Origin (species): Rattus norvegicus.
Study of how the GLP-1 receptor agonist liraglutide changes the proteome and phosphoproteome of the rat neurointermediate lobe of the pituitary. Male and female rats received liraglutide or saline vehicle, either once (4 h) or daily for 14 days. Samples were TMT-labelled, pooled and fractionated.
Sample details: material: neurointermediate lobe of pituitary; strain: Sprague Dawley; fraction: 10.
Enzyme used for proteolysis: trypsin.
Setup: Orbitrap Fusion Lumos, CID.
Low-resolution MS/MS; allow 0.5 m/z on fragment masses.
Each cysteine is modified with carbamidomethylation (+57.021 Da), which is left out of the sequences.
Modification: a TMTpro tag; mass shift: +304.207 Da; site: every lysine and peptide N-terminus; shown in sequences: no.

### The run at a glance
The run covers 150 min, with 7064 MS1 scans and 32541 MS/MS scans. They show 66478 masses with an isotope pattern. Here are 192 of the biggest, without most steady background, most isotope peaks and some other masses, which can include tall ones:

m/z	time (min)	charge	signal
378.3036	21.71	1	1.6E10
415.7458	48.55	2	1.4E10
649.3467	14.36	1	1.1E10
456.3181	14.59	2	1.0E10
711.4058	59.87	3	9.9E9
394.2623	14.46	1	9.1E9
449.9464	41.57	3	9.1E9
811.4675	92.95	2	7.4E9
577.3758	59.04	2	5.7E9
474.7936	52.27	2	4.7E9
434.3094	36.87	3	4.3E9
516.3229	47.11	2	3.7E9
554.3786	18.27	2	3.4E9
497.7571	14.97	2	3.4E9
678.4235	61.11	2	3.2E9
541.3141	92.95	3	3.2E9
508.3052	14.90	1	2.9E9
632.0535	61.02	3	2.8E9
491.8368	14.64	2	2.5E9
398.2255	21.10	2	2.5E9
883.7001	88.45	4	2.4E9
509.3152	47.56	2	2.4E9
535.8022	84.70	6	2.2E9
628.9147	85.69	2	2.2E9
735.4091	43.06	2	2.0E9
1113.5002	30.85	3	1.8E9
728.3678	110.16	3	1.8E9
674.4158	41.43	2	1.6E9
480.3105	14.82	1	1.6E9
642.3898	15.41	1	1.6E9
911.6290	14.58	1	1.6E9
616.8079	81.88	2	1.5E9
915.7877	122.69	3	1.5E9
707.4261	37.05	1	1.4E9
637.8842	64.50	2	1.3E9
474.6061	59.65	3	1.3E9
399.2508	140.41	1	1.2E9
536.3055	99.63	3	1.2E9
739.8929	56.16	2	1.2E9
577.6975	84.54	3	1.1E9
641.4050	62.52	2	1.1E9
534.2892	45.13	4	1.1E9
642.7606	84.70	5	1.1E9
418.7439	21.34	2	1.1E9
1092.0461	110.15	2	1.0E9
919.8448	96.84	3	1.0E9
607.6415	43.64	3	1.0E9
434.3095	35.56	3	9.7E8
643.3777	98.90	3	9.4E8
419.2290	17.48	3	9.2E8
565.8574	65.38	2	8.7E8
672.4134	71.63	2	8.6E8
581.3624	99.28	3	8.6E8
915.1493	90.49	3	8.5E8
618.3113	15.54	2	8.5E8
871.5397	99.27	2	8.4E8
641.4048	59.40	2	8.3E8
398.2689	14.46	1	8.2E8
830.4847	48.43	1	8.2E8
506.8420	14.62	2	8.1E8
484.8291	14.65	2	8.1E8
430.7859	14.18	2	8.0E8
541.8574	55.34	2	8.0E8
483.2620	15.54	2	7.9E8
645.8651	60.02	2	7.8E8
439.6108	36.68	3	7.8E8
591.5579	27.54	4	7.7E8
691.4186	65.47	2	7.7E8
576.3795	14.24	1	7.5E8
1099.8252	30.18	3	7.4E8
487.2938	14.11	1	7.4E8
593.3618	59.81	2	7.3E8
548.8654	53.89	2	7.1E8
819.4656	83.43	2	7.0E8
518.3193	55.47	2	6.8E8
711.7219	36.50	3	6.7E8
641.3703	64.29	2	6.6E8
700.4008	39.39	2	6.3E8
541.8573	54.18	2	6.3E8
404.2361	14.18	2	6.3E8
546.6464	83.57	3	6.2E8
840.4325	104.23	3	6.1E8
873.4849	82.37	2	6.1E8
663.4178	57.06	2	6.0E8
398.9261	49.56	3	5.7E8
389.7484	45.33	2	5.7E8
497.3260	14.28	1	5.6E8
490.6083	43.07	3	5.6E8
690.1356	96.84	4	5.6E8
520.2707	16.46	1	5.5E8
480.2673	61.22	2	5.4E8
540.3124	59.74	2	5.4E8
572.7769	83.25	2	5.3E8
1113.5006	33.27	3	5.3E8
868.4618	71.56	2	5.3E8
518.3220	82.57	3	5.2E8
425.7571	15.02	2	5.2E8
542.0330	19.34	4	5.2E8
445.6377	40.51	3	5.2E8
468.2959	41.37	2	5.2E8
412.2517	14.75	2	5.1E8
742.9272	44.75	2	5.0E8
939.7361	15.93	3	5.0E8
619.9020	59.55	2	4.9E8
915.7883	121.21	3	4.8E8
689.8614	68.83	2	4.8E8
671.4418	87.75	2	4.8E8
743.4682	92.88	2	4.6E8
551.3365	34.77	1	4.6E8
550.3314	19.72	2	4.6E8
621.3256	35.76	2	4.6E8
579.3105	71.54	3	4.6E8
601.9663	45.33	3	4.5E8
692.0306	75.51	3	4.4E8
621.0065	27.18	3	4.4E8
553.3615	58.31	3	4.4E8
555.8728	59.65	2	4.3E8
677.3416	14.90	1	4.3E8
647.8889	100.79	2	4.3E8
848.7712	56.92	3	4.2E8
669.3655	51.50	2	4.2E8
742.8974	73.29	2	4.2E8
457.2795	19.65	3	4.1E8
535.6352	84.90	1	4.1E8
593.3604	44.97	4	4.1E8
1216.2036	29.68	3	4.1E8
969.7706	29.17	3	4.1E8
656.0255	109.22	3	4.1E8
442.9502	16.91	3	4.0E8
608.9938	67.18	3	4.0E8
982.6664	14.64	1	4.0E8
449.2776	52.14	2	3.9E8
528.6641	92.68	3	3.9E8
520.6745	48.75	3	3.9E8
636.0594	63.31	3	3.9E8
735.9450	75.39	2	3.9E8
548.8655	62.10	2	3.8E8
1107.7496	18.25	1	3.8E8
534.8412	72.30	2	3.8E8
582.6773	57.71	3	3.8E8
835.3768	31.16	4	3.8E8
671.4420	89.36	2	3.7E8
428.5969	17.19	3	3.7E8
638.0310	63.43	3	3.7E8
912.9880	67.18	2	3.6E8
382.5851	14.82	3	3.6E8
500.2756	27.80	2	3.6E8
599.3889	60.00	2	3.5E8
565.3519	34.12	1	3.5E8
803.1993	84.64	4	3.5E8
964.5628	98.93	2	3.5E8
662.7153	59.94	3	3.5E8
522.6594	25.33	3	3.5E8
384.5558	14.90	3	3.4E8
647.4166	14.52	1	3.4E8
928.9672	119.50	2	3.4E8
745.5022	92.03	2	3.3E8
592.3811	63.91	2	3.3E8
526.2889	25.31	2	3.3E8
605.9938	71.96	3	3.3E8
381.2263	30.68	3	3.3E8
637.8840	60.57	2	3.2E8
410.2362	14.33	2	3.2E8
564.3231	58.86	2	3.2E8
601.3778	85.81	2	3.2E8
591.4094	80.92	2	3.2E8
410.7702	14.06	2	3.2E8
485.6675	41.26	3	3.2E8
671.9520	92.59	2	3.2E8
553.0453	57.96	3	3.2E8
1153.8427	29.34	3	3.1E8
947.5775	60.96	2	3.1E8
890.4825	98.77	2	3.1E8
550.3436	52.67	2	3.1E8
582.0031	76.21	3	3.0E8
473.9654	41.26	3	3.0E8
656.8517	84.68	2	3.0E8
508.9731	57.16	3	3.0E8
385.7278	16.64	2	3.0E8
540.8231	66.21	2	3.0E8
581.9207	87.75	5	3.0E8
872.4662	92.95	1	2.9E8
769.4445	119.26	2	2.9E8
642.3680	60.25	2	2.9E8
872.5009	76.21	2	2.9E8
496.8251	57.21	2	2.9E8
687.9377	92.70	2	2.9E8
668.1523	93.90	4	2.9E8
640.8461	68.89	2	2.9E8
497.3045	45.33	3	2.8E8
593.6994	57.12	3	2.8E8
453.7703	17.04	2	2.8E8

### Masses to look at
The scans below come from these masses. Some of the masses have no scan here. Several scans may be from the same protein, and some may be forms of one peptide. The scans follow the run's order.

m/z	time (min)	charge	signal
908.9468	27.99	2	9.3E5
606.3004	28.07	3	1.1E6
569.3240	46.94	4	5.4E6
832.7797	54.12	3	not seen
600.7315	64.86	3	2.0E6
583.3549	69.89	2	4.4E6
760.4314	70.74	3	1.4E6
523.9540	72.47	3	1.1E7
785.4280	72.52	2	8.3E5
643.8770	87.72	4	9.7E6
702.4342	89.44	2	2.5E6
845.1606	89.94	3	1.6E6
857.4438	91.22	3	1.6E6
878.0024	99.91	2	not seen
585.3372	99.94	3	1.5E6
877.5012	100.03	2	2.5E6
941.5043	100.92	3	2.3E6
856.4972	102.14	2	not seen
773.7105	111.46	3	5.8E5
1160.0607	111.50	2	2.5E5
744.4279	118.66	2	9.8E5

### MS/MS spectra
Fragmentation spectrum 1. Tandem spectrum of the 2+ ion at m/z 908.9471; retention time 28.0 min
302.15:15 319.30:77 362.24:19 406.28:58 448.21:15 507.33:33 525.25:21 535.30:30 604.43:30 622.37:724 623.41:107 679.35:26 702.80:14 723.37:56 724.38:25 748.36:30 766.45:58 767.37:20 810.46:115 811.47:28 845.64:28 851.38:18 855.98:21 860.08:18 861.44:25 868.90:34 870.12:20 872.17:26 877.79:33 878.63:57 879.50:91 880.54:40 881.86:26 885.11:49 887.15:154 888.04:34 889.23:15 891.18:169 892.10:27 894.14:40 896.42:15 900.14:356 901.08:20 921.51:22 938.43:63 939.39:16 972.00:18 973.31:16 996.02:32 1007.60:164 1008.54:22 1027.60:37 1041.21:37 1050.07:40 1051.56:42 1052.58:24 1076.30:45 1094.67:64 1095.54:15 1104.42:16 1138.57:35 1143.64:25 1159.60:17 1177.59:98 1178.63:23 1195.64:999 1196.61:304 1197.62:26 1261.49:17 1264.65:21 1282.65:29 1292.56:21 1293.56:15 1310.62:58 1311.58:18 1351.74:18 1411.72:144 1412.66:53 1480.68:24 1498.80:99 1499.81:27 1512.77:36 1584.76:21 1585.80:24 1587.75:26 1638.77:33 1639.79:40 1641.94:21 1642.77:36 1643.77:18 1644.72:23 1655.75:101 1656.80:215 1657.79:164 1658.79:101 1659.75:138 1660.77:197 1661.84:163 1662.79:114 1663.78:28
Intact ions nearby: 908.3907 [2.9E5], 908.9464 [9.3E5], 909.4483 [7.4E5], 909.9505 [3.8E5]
Candidate peptides:
1. TTDGSLQSTSSEGSR (0.99)
Protein: Fragile X messenger ribonucleoprotein 1 (Fmr1, Q80WE1)
Assignments:
y3 319.30
b1 406.28
b2 507.33
y5 535.30
y6 or b3 622.37
b4 679.35
y7 723.37
y7+i 724.38
b5-18 748.36
b5 766.45
b5+i 767.37
y8 810.46
y8+i 811.47
b6-18 861.44
b6 879.50
b6+i 880.54
precursor-18^2 900.14
y9-17 921.51
y9 938.43
y9+i 939.39
b7 1007.60
b7+i 1008.54
y10 1051.56
y10+i 1052.58
b8 1094.67
b8+i 1095.54
y11 1138.57
y12-18 or b9-18 1177.59
y12 1195.64
y12+i 1196.61
b10-18 1264.65
b10 1282.65
y13-18 1292.56
y13 1310.62
y13+i 1311.58
b11-18 1351.74
y14 1411.72
y14+i 1412.66
b12 1498.80
b12+i 1499.81
b14 1642.77
b14+i 1643.77

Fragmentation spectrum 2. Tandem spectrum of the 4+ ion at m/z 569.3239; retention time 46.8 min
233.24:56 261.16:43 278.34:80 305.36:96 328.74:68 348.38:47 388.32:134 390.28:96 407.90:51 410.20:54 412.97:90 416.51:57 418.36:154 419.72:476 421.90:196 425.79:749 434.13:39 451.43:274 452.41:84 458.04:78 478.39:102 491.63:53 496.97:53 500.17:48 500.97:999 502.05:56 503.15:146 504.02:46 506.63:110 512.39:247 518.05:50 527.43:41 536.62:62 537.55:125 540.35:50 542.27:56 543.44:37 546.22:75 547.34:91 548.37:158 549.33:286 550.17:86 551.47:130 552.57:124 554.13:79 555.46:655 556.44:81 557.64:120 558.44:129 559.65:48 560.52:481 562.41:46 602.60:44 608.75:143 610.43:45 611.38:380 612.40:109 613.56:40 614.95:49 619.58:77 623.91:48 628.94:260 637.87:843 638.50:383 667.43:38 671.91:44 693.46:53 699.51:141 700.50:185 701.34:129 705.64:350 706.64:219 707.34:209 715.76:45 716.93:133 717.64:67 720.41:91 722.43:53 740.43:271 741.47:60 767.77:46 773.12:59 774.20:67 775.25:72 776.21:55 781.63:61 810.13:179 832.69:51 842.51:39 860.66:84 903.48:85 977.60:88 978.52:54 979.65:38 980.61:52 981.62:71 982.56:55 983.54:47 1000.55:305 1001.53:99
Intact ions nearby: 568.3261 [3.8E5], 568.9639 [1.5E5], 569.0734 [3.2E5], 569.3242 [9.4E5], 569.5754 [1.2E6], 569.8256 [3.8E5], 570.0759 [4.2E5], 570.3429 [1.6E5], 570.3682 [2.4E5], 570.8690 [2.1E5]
Candidate peptides:
1. IHTGEKPYECK (0.50)
2. LHTGEKPYECK (0.50)
The I/L forms fit the peaks equally well.
Protein: Zinc finger protein 260 (Znf260, Q62981) (or a close relative)
Assignments for the first candidate:
a1 390.28
b5-18^2 412.97
b1 418.36
b5^2 421.90
b6^3 425.79
y1 451.43
y1+i 452.41
y5^2 500.97
a2 527.43
b2 555.46
b2+i 556.44
y2 611.38
y2+i 612.40
b6-18^2 628.94
b6^2 637.87
y6^2 716.93
y3-18 722.43
y3 740.43
y3+i 741.47
y7^2 781.63
y8^2 810.13
b5 842.51
y9^2 860.66
y4 903.48
y5 1000.55
y5+i 1001.53

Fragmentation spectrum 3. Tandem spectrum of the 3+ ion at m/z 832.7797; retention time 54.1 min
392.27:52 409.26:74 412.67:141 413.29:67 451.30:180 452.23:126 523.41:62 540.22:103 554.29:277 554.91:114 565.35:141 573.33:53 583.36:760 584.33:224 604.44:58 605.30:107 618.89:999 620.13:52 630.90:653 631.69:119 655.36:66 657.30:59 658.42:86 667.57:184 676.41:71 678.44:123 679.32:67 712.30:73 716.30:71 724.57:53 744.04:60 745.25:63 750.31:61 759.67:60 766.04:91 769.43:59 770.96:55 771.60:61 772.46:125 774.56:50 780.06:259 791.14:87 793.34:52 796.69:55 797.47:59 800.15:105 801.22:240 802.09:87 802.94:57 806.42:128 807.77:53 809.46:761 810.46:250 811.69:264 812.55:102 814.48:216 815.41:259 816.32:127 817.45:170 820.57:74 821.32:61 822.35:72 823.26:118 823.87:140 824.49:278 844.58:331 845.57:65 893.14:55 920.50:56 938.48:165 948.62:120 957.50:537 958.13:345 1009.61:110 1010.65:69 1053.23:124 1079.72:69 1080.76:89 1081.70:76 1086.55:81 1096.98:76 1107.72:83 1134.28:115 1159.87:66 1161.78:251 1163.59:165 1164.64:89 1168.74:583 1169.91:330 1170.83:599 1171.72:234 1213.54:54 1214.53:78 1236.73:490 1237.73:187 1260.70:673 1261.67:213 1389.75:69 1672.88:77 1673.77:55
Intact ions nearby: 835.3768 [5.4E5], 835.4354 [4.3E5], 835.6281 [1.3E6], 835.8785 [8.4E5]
Candidate peptides:
1. SKPGEEPPQEPEPPVDR (0.99)
Protein: ASPSCR1 tether for SLC2A4, UBX domain containing (Aspscr1, A0A8I5ZMJ8)
Assignments:
b1 392.27
b5^2 554.29
y5-18 565.35
y10-18^2 573.33
y5 583.36
y5+i 584.33
b6^2 618.89
y11^2 630.90
b7^2 667.57
y6 712.30
b9-18^2 770.96
y7 809.46
y7+i 810.46
b2 824.49
b10^2 844.58
b11^2 893.14
y8-18 920.50
y8 938.48
b12-18^2 948.62
b12^2 957.50
y16^2 1053.23
a5 1079.72
b5 1107.72
b16^2 1161.78
y10 1163.59
y10+i 1164.64
b6 1236.73
b6+i 1237.73
y11 1260.70
y11+i 1261.67
y12 1389.75
y15 1672.88
y15+i 1673.77

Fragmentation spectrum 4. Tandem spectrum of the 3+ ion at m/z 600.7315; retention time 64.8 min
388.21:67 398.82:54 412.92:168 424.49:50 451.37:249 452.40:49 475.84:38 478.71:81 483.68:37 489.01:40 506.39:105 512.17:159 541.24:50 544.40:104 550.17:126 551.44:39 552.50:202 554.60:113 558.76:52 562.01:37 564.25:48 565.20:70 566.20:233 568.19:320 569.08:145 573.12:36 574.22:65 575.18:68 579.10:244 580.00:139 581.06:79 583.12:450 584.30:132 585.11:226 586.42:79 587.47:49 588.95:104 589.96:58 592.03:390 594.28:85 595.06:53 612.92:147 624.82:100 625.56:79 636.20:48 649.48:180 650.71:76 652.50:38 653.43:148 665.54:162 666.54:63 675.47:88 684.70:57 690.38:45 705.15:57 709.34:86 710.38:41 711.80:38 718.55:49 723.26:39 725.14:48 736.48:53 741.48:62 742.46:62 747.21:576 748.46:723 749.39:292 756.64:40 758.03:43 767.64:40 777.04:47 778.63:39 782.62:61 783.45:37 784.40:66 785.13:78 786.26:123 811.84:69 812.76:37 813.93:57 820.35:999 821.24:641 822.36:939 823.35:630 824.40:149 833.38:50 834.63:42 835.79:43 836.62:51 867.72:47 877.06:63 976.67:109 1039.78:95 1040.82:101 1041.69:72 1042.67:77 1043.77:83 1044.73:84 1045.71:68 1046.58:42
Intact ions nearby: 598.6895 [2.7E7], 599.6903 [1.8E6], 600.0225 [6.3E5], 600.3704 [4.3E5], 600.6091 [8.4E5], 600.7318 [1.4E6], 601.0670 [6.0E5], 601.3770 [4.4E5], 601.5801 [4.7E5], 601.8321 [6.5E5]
Candidate peptides:
1. SKPTILTK (0.90)
Protein: RRP15-like protein (Rrp15, Q5M947)
Assignments:
b2^2 412.92
y1 451.37
y1+i 452.40
b4^2 512.17
y2 552.50
b5^2 568.19
b6^2 624.82
y3 665.54
y3+i 666.54
b7^2 675.47
y4 778.63
y6 976.67

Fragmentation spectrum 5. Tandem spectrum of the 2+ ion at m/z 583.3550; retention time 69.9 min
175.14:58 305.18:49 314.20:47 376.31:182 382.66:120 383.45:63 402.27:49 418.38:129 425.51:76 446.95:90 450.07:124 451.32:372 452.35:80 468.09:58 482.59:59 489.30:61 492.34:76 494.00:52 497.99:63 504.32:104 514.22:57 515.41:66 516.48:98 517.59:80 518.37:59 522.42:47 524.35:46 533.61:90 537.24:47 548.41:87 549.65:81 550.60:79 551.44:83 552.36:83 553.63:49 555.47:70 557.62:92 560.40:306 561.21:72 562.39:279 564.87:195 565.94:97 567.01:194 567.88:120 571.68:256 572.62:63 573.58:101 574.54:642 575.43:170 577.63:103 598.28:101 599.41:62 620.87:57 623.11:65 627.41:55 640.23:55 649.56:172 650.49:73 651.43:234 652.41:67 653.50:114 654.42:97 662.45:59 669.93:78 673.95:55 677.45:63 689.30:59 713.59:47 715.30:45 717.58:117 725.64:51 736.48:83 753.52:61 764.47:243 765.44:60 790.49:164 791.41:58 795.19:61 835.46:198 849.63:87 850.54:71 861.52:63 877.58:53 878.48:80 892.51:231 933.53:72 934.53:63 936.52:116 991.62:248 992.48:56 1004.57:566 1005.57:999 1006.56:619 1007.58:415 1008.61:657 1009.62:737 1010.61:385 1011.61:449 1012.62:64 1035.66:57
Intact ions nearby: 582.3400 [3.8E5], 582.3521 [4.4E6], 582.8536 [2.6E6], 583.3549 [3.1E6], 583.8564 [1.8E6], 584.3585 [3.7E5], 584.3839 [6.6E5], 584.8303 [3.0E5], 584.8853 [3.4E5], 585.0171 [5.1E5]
Candidate peptides:
1. AQFLAGVR (0.90)
Protein: Acetylcholinesterase (Ache, P37136)
Assignments:
y1 175.14
y3-17 314.20
b1 376.31
y4 402.27
b2 504.32
y5 515.41
precursor-18^2 574.54
b3 651.43
b3+i 652.41
y6 662.45
a4 736.48
b4 764.47
b4+i 765.44
y7 790.49
y7+i 791.41
b5 835.46
b6 892.51
b7 991.62
b7+i 992.48

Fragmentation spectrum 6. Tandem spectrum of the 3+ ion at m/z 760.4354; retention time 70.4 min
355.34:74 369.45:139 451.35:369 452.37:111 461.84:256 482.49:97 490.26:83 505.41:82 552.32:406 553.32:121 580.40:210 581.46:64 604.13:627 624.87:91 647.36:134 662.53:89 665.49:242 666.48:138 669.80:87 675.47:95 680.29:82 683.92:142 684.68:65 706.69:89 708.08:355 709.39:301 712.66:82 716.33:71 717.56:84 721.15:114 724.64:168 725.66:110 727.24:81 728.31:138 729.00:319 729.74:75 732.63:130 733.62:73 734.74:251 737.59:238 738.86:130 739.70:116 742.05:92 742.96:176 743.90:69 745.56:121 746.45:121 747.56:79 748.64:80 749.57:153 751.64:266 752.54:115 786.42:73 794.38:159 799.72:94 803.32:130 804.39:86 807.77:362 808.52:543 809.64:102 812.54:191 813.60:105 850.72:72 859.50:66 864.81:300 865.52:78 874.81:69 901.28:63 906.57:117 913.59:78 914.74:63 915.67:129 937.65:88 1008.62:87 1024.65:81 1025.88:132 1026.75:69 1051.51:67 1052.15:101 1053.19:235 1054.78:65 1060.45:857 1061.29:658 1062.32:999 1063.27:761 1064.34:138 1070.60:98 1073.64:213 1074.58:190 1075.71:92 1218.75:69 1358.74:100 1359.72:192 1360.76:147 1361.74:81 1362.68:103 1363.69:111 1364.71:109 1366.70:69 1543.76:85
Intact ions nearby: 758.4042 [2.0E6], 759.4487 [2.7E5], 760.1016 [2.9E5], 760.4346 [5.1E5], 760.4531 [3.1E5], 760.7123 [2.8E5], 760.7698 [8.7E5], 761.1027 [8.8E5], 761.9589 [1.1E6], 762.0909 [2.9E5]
Candidate peptides:
1. KPEQDCTFITK (0.99)
Protein: Dipeptidyl peptidase 4 (Dpp4, A0ABK0LYN6)
Assignments:
b1^2 369.45
y1 451.35
y1+i 452.37
b3^2 482.49
y2 552.32
y2+i 553.32
b5^2 604.13
y3 665.49
y3+i 666.48
b6^2 683.92
b7^2 734.74
b1 737.59
b8^2 807.77
y4 812.54
y4+i 813.60
b9^2 864.81
y5 913.59
y6 1073.64
b6 1366.70

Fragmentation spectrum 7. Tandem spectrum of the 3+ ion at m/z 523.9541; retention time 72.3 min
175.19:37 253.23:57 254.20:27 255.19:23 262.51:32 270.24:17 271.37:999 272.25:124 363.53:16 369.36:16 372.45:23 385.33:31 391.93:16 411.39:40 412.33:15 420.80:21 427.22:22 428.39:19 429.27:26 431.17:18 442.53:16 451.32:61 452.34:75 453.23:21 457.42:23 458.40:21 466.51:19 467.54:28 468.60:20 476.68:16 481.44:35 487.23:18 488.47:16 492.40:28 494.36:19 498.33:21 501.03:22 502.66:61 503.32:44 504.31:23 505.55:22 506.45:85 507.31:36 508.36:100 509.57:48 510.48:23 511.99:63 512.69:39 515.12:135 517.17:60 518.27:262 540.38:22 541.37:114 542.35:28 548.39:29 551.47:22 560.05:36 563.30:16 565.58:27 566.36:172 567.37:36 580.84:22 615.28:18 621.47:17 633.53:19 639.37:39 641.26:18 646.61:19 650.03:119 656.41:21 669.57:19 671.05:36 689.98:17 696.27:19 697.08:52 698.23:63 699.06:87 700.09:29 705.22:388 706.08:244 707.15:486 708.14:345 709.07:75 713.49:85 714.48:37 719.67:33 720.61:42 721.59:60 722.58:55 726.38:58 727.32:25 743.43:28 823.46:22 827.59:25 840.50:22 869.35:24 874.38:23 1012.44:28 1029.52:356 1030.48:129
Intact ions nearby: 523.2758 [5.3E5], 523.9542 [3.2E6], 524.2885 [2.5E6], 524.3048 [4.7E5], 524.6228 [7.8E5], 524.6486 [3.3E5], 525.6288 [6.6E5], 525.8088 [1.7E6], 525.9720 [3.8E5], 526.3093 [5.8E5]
Candidate peptides:
1. FNFNSDLRPR (0.99)
Protein: Transcobalamin-2 (Tcn2, Q9R0D6)
Assignments:
y1 175.19
y4^2 271.37
y2 272.25
y7^2 429.27
b1 452.34
b1+i 453.23
b6-18^2 506.45
b6^2 515.12
precursor-18^3 518.27
y4 541.37
y4+i 542.35
b2-18 548.39
b2 566.36
b2+i 567.37
b8^2 650.03
y5 656.41
b3 713.49
b3+i 714.48
y6 743.43
b4 827.59
b6 1029.52
b6+i 1030.48

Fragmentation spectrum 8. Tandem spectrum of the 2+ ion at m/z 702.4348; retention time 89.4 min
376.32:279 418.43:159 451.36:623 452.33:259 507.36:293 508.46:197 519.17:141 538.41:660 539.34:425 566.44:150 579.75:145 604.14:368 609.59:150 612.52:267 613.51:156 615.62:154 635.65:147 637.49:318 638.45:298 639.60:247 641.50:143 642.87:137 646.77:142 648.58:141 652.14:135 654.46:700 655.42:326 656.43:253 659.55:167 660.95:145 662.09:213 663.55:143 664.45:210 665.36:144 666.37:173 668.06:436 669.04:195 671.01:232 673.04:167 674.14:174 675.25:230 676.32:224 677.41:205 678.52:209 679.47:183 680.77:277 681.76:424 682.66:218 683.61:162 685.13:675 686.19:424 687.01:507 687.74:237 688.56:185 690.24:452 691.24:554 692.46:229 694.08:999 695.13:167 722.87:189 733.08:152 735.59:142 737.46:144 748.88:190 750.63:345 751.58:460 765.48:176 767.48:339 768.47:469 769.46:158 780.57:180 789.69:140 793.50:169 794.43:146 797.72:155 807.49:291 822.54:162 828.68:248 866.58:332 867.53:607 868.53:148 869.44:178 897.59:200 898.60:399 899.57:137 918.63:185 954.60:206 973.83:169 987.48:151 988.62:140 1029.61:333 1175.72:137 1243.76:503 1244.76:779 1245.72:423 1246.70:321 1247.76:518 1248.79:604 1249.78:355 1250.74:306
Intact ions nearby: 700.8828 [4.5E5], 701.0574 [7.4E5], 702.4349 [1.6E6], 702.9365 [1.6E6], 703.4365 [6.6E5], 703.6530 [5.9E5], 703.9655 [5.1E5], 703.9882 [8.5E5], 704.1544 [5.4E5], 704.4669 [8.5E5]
Candidate peptides:
1. AMFLVSK (0.90)
Protein: Anaphase-promoting complex subunit 5 (Anapc5, A1L1K3)
Assignments:
b1 376.32
y1 451.36
y1+i 452.33
b2 507.36
y2 538.41
y3 637.49
b3 654.46
b3+i 655.42
y4 750.63
b4 767.48
b5 866.58
y5 897.59

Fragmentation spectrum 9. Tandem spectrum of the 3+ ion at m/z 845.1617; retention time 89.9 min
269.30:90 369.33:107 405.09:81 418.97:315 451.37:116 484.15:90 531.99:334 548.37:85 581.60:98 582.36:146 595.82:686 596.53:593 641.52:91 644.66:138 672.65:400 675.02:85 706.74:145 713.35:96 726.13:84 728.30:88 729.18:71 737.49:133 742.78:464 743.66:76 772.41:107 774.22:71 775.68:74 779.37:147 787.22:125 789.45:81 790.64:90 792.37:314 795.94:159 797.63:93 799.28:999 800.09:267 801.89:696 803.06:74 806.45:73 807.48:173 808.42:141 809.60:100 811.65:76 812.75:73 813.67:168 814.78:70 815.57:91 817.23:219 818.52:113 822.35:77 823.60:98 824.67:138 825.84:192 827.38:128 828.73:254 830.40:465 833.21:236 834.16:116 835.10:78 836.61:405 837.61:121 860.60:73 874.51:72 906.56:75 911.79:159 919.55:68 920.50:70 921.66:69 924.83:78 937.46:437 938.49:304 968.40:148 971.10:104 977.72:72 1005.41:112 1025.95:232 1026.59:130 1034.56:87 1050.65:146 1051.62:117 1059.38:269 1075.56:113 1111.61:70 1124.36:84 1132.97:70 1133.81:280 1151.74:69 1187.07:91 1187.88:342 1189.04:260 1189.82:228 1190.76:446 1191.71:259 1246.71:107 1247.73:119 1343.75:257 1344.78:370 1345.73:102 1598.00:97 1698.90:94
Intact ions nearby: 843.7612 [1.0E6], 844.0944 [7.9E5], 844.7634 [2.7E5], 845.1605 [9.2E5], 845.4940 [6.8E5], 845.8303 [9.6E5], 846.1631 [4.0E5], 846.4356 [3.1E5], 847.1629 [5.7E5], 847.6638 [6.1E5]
Candidate peptides:
1. KVPEQPPVLPQLDSQHL (0.99)
Protein: Nucleobindin-1 (Nucb1, Q63083)
Assignments:
y2 269.30
b1^2 369.33
b2^2 418.97
y4 484.15
b4^2 531.99
y5-17 582.36
b5^2 595.82
b6^2 644.66
y12^2 672.65
b1 737.49
b8^2 742.78
b9^2 799.28
b16^3 801.89
b2-18 818.52
y7-18 822.35
b2 836.61
b2+i 837.61
b11^2 911.79
y8-18 919.55
y8-17 920.50
y8 937.46
y8+i 938.49
b12^2 968.40
b13^2 1025.95
y9 1050.65
y9+i 1051.62
b15-18^2 1124.36
b5 1190.76
b5+i 1191.71
y11 1246.71
y12 1343.75

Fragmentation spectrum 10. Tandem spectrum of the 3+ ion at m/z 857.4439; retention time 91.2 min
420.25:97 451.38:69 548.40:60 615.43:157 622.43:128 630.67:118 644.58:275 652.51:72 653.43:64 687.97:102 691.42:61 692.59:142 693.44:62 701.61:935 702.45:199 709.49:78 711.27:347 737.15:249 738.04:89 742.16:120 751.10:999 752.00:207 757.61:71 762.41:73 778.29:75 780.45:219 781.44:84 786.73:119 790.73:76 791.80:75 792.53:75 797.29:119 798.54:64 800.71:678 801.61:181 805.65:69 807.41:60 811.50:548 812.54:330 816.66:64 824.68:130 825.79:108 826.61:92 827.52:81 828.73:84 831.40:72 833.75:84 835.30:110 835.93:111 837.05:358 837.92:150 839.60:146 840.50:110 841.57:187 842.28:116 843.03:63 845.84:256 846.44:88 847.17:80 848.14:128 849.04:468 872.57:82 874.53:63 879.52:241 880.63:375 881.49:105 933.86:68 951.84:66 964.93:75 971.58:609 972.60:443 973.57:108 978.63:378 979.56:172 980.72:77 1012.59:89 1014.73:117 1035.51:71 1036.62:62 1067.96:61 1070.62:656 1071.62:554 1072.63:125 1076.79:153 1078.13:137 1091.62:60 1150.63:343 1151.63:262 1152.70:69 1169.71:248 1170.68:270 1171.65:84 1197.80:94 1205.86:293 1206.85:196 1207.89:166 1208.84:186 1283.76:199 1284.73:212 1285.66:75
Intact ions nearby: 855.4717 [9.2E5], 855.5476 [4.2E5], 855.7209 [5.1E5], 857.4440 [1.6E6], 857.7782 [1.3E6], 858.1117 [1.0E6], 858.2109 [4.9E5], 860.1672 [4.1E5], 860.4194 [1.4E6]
Candidate peptides:
1. DAMSAVVGDHNVVCPVAQLAGR (0.99)
Protein: Acetylcholinesterase (Ache, P37136)
Assignments:
b1 420.25
y6 615.43
b3 622.43
b4-18 691.42
b11-18^2 692.59
b11^2 701.61
b4 709.49
y13^2 711.27
b12^2 751.10
b5-18 762.41
b5 780.45
b5+i 781.44
y15^2 797.29
b13^2 800.71
y8 811.50
y8+i 812.54
y16^2 846.44
b6 879.52
b14^2 880.63
y9 971.58
y9+i 972.60
b7 or b16^2 978.63
b8 1035.51
y10 1070.62
y10+i 1071.62
b18^2 1078.13
b9 1150.63
b9+i 1151.63
y11 1169.71
y12 1283.76

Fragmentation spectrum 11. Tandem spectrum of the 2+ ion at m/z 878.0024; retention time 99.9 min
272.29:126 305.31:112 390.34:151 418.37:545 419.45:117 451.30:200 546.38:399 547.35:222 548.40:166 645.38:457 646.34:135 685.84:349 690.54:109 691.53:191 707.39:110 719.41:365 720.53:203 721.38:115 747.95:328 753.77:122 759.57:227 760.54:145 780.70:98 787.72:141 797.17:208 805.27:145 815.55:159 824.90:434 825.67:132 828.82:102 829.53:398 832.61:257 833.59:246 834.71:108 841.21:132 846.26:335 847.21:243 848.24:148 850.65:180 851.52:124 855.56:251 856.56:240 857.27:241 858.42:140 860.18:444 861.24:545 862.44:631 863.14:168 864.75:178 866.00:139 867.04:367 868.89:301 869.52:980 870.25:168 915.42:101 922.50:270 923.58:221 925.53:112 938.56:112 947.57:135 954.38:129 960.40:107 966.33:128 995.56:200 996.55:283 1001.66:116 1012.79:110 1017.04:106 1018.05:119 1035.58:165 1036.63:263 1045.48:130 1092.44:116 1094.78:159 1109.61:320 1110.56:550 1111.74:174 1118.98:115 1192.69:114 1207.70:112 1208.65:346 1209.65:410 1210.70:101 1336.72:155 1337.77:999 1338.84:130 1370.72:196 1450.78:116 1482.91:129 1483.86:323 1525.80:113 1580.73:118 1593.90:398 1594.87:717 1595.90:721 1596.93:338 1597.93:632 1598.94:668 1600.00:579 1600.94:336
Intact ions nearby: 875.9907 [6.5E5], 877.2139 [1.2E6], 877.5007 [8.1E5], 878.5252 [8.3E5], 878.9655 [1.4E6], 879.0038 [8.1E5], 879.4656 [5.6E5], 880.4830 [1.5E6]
Candidate peptides:
1. LQVN[+0.9840]YLGNYIPR (0.50)
2. LQVNYLGN[+0.9840]YIPR (0.30)
3. LQVNYLGNYIPR as its M+1 isotope (0.10)
A deamidated peptide is hard to tell from a heavier isotope of the unmodified one.
Protein: Procollagen-lysine,2-oxoglutarate 5-dioxygenase 1 (Plod1, Q63321)
Assignments for the first candidate:
y2 272.29
a1 390.34
b1 418.37
b1+i 419.45
b2 546.38
b3 645.38
b3+i 646.34
y6 719.41
y6+i 720.53
y7 832.61
precursor-18^2 868.89
b5 923.58
y8 995.56
b6 1036.63
y9 1110.56
y9+i 1111.74
b8 1207.70
y10 1209.65
y10+i 1210.70
y11 1337.77
y11+i 1338.84
b9 1370.72
b10 1483.86

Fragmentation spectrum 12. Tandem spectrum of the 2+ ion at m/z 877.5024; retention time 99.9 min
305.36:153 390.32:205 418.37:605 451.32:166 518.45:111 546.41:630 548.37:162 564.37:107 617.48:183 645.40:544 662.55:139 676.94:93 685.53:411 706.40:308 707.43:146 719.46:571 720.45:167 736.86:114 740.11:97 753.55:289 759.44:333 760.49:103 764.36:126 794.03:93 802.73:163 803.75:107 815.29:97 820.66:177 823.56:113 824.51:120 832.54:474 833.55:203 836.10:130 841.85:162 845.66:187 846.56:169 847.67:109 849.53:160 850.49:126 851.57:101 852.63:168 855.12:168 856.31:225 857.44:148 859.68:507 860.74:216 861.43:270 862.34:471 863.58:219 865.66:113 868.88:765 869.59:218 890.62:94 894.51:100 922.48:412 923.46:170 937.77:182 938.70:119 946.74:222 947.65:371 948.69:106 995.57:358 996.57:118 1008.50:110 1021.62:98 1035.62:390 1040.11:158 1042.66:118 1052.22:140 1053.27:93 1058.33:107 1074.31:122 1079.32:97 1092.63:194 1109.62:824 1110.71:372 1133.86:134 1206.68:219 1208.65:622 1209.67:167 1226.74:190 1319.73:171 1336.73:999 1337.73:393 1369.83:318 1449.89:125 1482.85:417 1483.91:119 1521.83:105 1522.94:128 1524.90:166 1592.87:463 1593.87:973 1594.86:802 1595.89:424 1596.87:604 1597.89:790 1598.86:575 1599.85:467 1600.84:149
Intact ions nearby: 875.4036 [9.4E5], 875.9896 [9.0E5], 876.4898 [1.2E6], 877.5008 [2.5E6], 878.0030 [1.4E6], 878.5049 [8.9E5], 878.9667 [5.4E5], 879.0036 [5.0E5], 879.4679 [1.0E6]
Candidate peptides:
1. LQVNYLGNYIPR (0.99)
Protein: Procollagen-lysine,2-oxoglutarate 5-dioxygenase 1 (Plod1, Q63321)
Assignments:
a1 390.32
b1 418.37
a2 518.45
b2 546.41
y4 548.37
a3 617.48
b3 645.40
y6 719.46
y6+i 720.45
b4 759.44
b4+i 760.49
y7 832.54
y7+i 833.55
precursor-18^2 868.88
a5 894.51
b5 922.48
b5+i 923.46
y8 995.57
y8+i 996.57
b6 1035.62
b7 1092.63
y9 1109.62
y9+i 1110.71
b8 1206.68
y10 1208.65
y10+i 1209.67
y11-17 1319.73
y11 1336.73
y11+i 1337.73
b9 1369.83
b10 1482.85
b10+i 1483.91

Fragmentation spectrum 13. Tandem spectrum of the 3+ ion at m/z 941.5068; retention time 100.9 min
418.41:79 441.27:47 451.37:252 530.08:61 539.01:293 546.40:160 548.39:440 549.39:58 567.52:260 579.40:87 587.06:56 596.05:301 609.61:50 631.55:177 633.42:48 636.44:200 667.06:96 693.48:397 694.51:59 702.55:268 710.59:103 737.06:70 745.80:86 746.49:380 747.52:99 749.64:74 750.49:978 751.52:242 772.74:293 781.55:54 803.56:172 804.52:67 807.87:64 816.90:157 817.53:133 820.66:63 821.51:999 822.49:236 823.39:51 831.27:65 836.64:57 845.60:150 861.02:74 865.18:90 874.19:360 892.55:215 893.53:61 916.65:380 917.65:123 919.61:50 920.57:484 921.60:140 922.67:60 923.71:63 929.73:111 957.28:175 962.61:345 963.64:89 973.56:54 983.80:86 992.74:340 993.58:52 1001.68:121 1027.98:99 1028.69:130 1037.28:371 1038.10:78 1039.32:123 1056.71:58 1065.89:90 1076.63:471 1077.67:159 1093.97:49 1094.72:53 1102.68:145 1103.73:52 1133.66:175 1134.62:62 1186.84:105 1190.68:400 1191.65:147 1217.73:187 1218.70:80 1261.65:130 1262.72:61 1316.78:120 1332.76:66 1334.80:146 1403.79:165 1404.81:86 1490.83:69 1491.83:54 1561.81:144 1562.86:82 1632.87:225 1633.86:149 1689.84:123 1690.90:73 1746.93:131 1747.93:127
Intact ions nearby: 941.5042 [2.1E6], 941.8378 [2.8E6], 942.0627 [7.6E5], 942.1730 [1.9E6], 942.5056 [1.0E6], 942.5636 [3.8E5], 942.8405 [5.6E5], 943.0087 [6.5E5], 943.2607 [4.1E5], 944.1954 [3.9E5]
Candidate peptides:
1. IQSLGLGEDWSAAGGPSAAGGGQK (0.99)
Protein: Procollagen-lysine,2-oxoglutarate 5-dioxygenase 1 (Plod1, Q63321)
Assignments:
b1 418.41
y1 451.37
y9^2 539.01
b2 546.40
y10^2 567.52
y2 579.40
y11^2 596.05
y12^2 631.55
b3 633.42
y3 636.44
y13^2 667.06
y4 693.48
y4+i 694.51
y14^2 710.59
b4 746.49
b4+i 747.52
y5 750.49
y5+i 751.52
b12^2 781.55
b5 or y15^2 803.56
b13^2 816.90
y6 821.51
y6+i 822.49
b14-18^2 836.64
b14^2 845.60
y16^2 861.02
b15-18^2 865.18
b15^2 874.19
y7 892.55
y7+i 893.53
b6 916.65
b6+i 917.65
b17-18^2 957.28
b7 973.56
b18-18^2 992.74
b18^2 or y19-18^2 1001.68
b19^2 1037.28
y20^2 1039.32
b20-18^2 1056.71
b20^2 1065.89
y9 1076.63
y9+i 1077.67
b8 1102.68
b8+i 1103.73
y10 1133.66
y10+i 1134.62
b23^2 1186.84
y11 1190.68
y11+i 1191.65
b9 1217.73
b9+i 1218.70
y12 1261.65
y12+i 1262.72
y13 1332.76
b10 1403.79
b10+i 1404.81
b11 1490.83
b11+i 1491.83
b12 1561.81
b12+i 1562.86
b13 1632.87
b13+i 1633.86
b14 1689.84
b14+i 1690.90
b15 1746.93
b15+i 1747.93

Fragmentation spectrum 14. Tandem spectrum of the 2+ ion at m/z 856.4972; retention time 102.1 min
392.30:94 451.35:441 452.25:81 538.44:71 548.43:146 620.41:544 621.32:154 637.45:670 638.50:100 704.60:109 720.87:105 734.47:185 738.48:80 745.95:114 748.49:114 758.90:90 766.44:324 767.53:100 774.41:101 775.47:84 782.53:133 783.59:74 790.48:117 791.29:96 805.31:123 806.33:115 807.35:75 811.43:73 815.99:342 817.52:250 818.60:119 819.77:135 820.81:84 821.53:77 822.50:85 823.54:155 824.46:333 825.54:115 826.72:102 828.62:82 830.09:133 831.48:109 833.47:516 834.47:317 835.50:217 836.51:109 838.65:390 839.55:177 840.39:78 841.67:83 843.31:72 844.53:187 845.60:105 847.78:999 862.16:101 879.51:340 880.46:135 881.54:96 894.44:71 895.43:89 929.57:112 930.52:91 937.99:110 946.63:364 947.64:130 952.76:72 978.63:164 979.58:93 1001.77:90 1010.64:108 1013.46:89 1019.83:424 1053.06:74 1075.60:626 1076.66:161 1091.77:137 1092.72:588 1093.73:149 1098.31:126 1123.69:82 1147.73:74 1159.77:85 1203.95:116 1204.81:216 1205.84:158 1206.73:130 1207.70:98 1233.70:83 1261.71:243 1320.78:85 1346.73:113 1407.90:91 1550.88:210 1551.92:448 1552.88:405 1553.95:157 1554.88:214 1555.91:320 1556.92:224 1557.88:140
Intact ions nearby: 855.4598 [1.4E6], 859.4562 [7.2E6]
Candidate peptides:
1. SLDNVLEWK (0.99)
Protein: RCG46764, isoform CRA_b (Oacyl, A6IXQ7)
Assignments:
b1 392.30
y1 451.35
y1+i 452.25
b3 620.41
b3+i 621.32
y2 637.45
y2+i 638.50
b4 734.47
y3-18 748.49
y3 766.44
y3+i 767.53
b5 833.47
b5+i 834.47
precursor-18^2 847.78
y4 879.51
y4+i 880.46
b6-17 929.57
b6 946.63
b6+i 947.64
y5 978.63
y5+i 979.58
b7 1075.60
b7+i 1076.66
y6 1092.72
y6+i 1093.73
y7 1207.70
b8 1261.71
y8 1320.78

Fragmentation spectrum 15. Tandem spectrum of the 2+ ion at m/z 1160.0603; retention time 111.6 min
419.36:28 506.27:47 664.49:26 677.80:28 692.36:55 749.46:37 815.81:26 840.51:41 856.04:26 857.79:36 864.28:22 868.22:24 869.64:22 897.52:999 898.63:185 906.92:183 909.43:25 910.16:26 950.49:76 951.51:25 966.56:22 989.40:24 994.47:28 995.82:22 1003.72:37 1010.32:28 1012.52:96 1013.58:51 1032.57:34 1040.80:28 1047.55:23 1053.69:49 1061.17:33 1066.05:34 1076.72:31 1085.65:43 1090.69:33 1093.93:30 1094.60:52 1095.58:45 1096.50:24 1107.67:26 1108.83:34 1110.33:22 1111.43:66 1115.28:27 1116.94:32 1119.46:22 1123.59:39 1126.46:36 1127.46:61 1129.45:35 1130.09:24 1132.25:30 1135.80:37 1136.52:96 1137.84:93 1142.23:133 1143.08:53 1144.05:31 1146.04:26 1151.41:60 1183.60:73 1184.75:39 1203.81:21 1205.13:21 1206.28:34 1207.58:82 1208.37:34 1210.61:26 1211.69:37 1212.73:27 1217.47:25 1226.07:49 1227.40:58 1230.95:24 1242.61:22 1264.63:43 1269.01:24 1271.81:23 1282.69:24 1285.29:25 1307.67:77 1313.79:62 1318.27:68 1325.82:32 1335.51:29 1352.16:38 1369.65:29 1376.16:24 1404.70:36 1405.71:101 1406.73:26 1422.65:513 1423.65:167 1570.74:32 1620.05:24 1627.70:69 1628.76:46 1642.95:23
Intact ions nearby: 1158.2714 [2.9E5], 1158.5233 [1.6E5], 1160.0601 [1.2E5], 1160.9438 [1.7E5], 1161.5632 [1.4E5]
Candidate peptides:
1. NSWGSNWGNN[+0.9840]GYFLIER (0.99)
Protein: Pro-cathepsin H (Ctsh, P00786)
Assignments:
b1 419.36
b2 506.27
b3 692.36
b4 749.46
y6 840.51
y7 897.52
y7+i 898.63
b6 950.49
b6+i 951.51
y8-18 994.47
y8 1012.52
y8+i 1013.58
b7-17 1119.46
b7 1136.52
y10 1183.60
y10+i 1184.75
b9 1307.67
y11 1369.65
b10-18 1404.70
b10-17 1405.71
b10-17+i 1406.73
b10 1422.65
b10+i 1423.65
y13 1570.74
y14 1627.70
y14+i 1628.76

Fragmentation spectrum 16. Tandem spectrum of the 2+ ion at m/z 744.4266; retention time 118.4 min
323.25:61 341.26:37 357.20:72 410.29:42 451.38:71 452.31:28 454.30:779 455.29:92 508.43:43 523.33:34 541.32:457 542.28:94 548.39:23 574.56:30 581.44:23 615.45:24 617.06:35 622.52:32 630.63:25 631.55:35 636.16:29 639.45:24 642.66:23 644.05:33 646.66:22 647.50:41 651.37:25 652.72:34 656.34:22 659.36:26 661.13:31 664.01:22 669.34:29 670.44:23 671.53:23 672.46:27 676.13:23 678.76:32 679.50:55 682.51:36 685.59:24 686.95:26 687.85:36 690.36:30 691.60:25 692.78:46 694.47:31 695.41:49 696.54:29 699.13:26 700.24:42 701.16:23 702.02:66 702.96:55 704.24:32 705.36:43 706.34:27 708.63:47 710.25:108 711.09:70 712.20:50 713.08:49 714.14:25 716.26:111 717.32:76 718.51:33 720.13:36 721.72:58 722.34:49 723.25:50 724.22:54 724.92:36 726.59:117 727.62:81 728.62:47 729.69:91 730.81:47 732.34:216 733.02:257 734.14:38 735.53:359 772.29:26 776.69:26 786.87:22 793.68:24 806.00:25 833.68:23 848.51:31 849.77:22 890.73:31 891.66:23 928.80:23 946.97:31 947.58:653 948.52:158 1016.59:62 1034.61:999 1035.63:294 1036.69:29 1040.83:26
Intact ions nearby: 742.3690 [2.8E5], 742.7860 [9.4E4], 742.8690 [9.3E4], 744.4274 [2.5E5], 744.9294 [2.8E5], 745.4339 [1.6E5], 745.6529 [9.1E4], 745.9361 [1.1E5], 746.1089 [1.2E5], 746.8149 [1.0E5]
Candidate peptides:
1. ILMDAVSPPQI (0.80)
Protein: Immunity-related GTPase family M protein (Irgm, Q6AYC2), if the peptide is right
Assignments:
y3 357.20
y4 454.30
y4+i 455.29
y5-18 523.33
y5 541.32
y5+i 542.28
precursor-18^2 735.53
b5 848.51
b6 947.58
b6+i 948.52
b7-18 1016.59
b7 1034.61
b7+i 1035.63

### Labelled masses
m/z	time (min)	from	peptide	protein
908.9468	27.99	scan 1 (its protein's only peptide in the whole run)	TTDGSLQSTSSEGSR	Fmr1 (rests on one peptide)
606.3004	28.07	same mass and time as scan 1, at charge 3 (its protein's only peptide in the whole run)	TTDGSLQSTSSEGSR	Fmr1 (rests on one peptide)
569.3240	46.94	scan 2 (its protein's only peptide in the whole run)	IHTGEKPYECK (I or L uncertain)	Znf260 (or a close relative) (rests on one peptide)
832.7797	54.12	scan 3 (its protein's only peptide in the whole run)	SKPGEEPPQEPEPPVDR	Aspscr1 (rests on one peptide)
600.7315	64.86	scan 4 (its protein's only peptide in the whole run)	SKPTILTK	Rrp15 (rests on one peptide)
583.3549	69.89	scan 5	AQFLAGVR	Ache
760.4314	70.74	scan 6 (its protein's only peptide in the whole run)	KPEQDCTFITK	Dpp4 (rests on one peptide)
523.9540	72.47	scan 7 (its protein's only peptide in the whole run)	FNFNSDLRPR	Tcn2 (rests on one peptide)
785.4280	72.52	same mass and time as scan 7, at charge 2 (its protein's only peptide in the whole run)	FNFNSDLRPR	Tcn2 (rests on one peptide)
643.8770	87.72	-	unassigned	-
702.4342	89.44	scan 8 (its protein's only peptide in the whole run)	AMFLVSK	Anapc5 (rests on one peptide)
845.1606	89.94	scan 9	KVPEQPPVLPQLDSQHL	Nucb1
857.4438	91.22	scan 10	DAMSAVVGDHNVVCPVAQLAGR	Ache
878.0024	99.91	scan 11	LQVN[+0.9840]YLGNYIPR (uncertain)	Plod1
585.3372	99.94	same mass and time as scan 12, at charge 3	LQVNYLGNYIPR	Plod1
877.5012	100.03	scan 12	LQVNYLGNYIPR	Plod1
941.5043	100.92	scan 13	IQSLGLGEDWSAAGGPSAAGGGQK	Plod1
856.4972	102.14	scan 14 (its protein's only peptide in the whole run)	SLDNVLEWK	Oacyl (rests on one peptide)
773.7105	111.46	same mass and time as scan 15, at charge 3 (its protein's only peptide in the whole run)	NSWGSNWGNN[+0.9840]GYFLIER	Ctsh (rests on one peptide)
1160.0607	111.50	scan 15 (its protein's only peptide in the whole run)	NSWGSNWGNN[+0.9840]GYFLIER	Ctsh (rests on one peptide)
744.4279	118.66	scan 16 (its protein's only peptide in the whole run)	ILMDAVSPPQI (uncertain)	Irgm, if the peptide is right (rests on one peptide)

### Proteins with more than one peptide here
- Scans 5 and 10: 2 peptides of Acetylcholinesterase (Ache, P37136). These scans cover residues 388-395 and 427-448 of its 614 residues.
- Scans 11, 12 and 13: 2 peptides of Procollagen-lysine,2-oxoglutarate 5-dioxygenase 1 (Plod1, Q63321). These scans cover residues 55-78 and 249-260 of its 728 residues.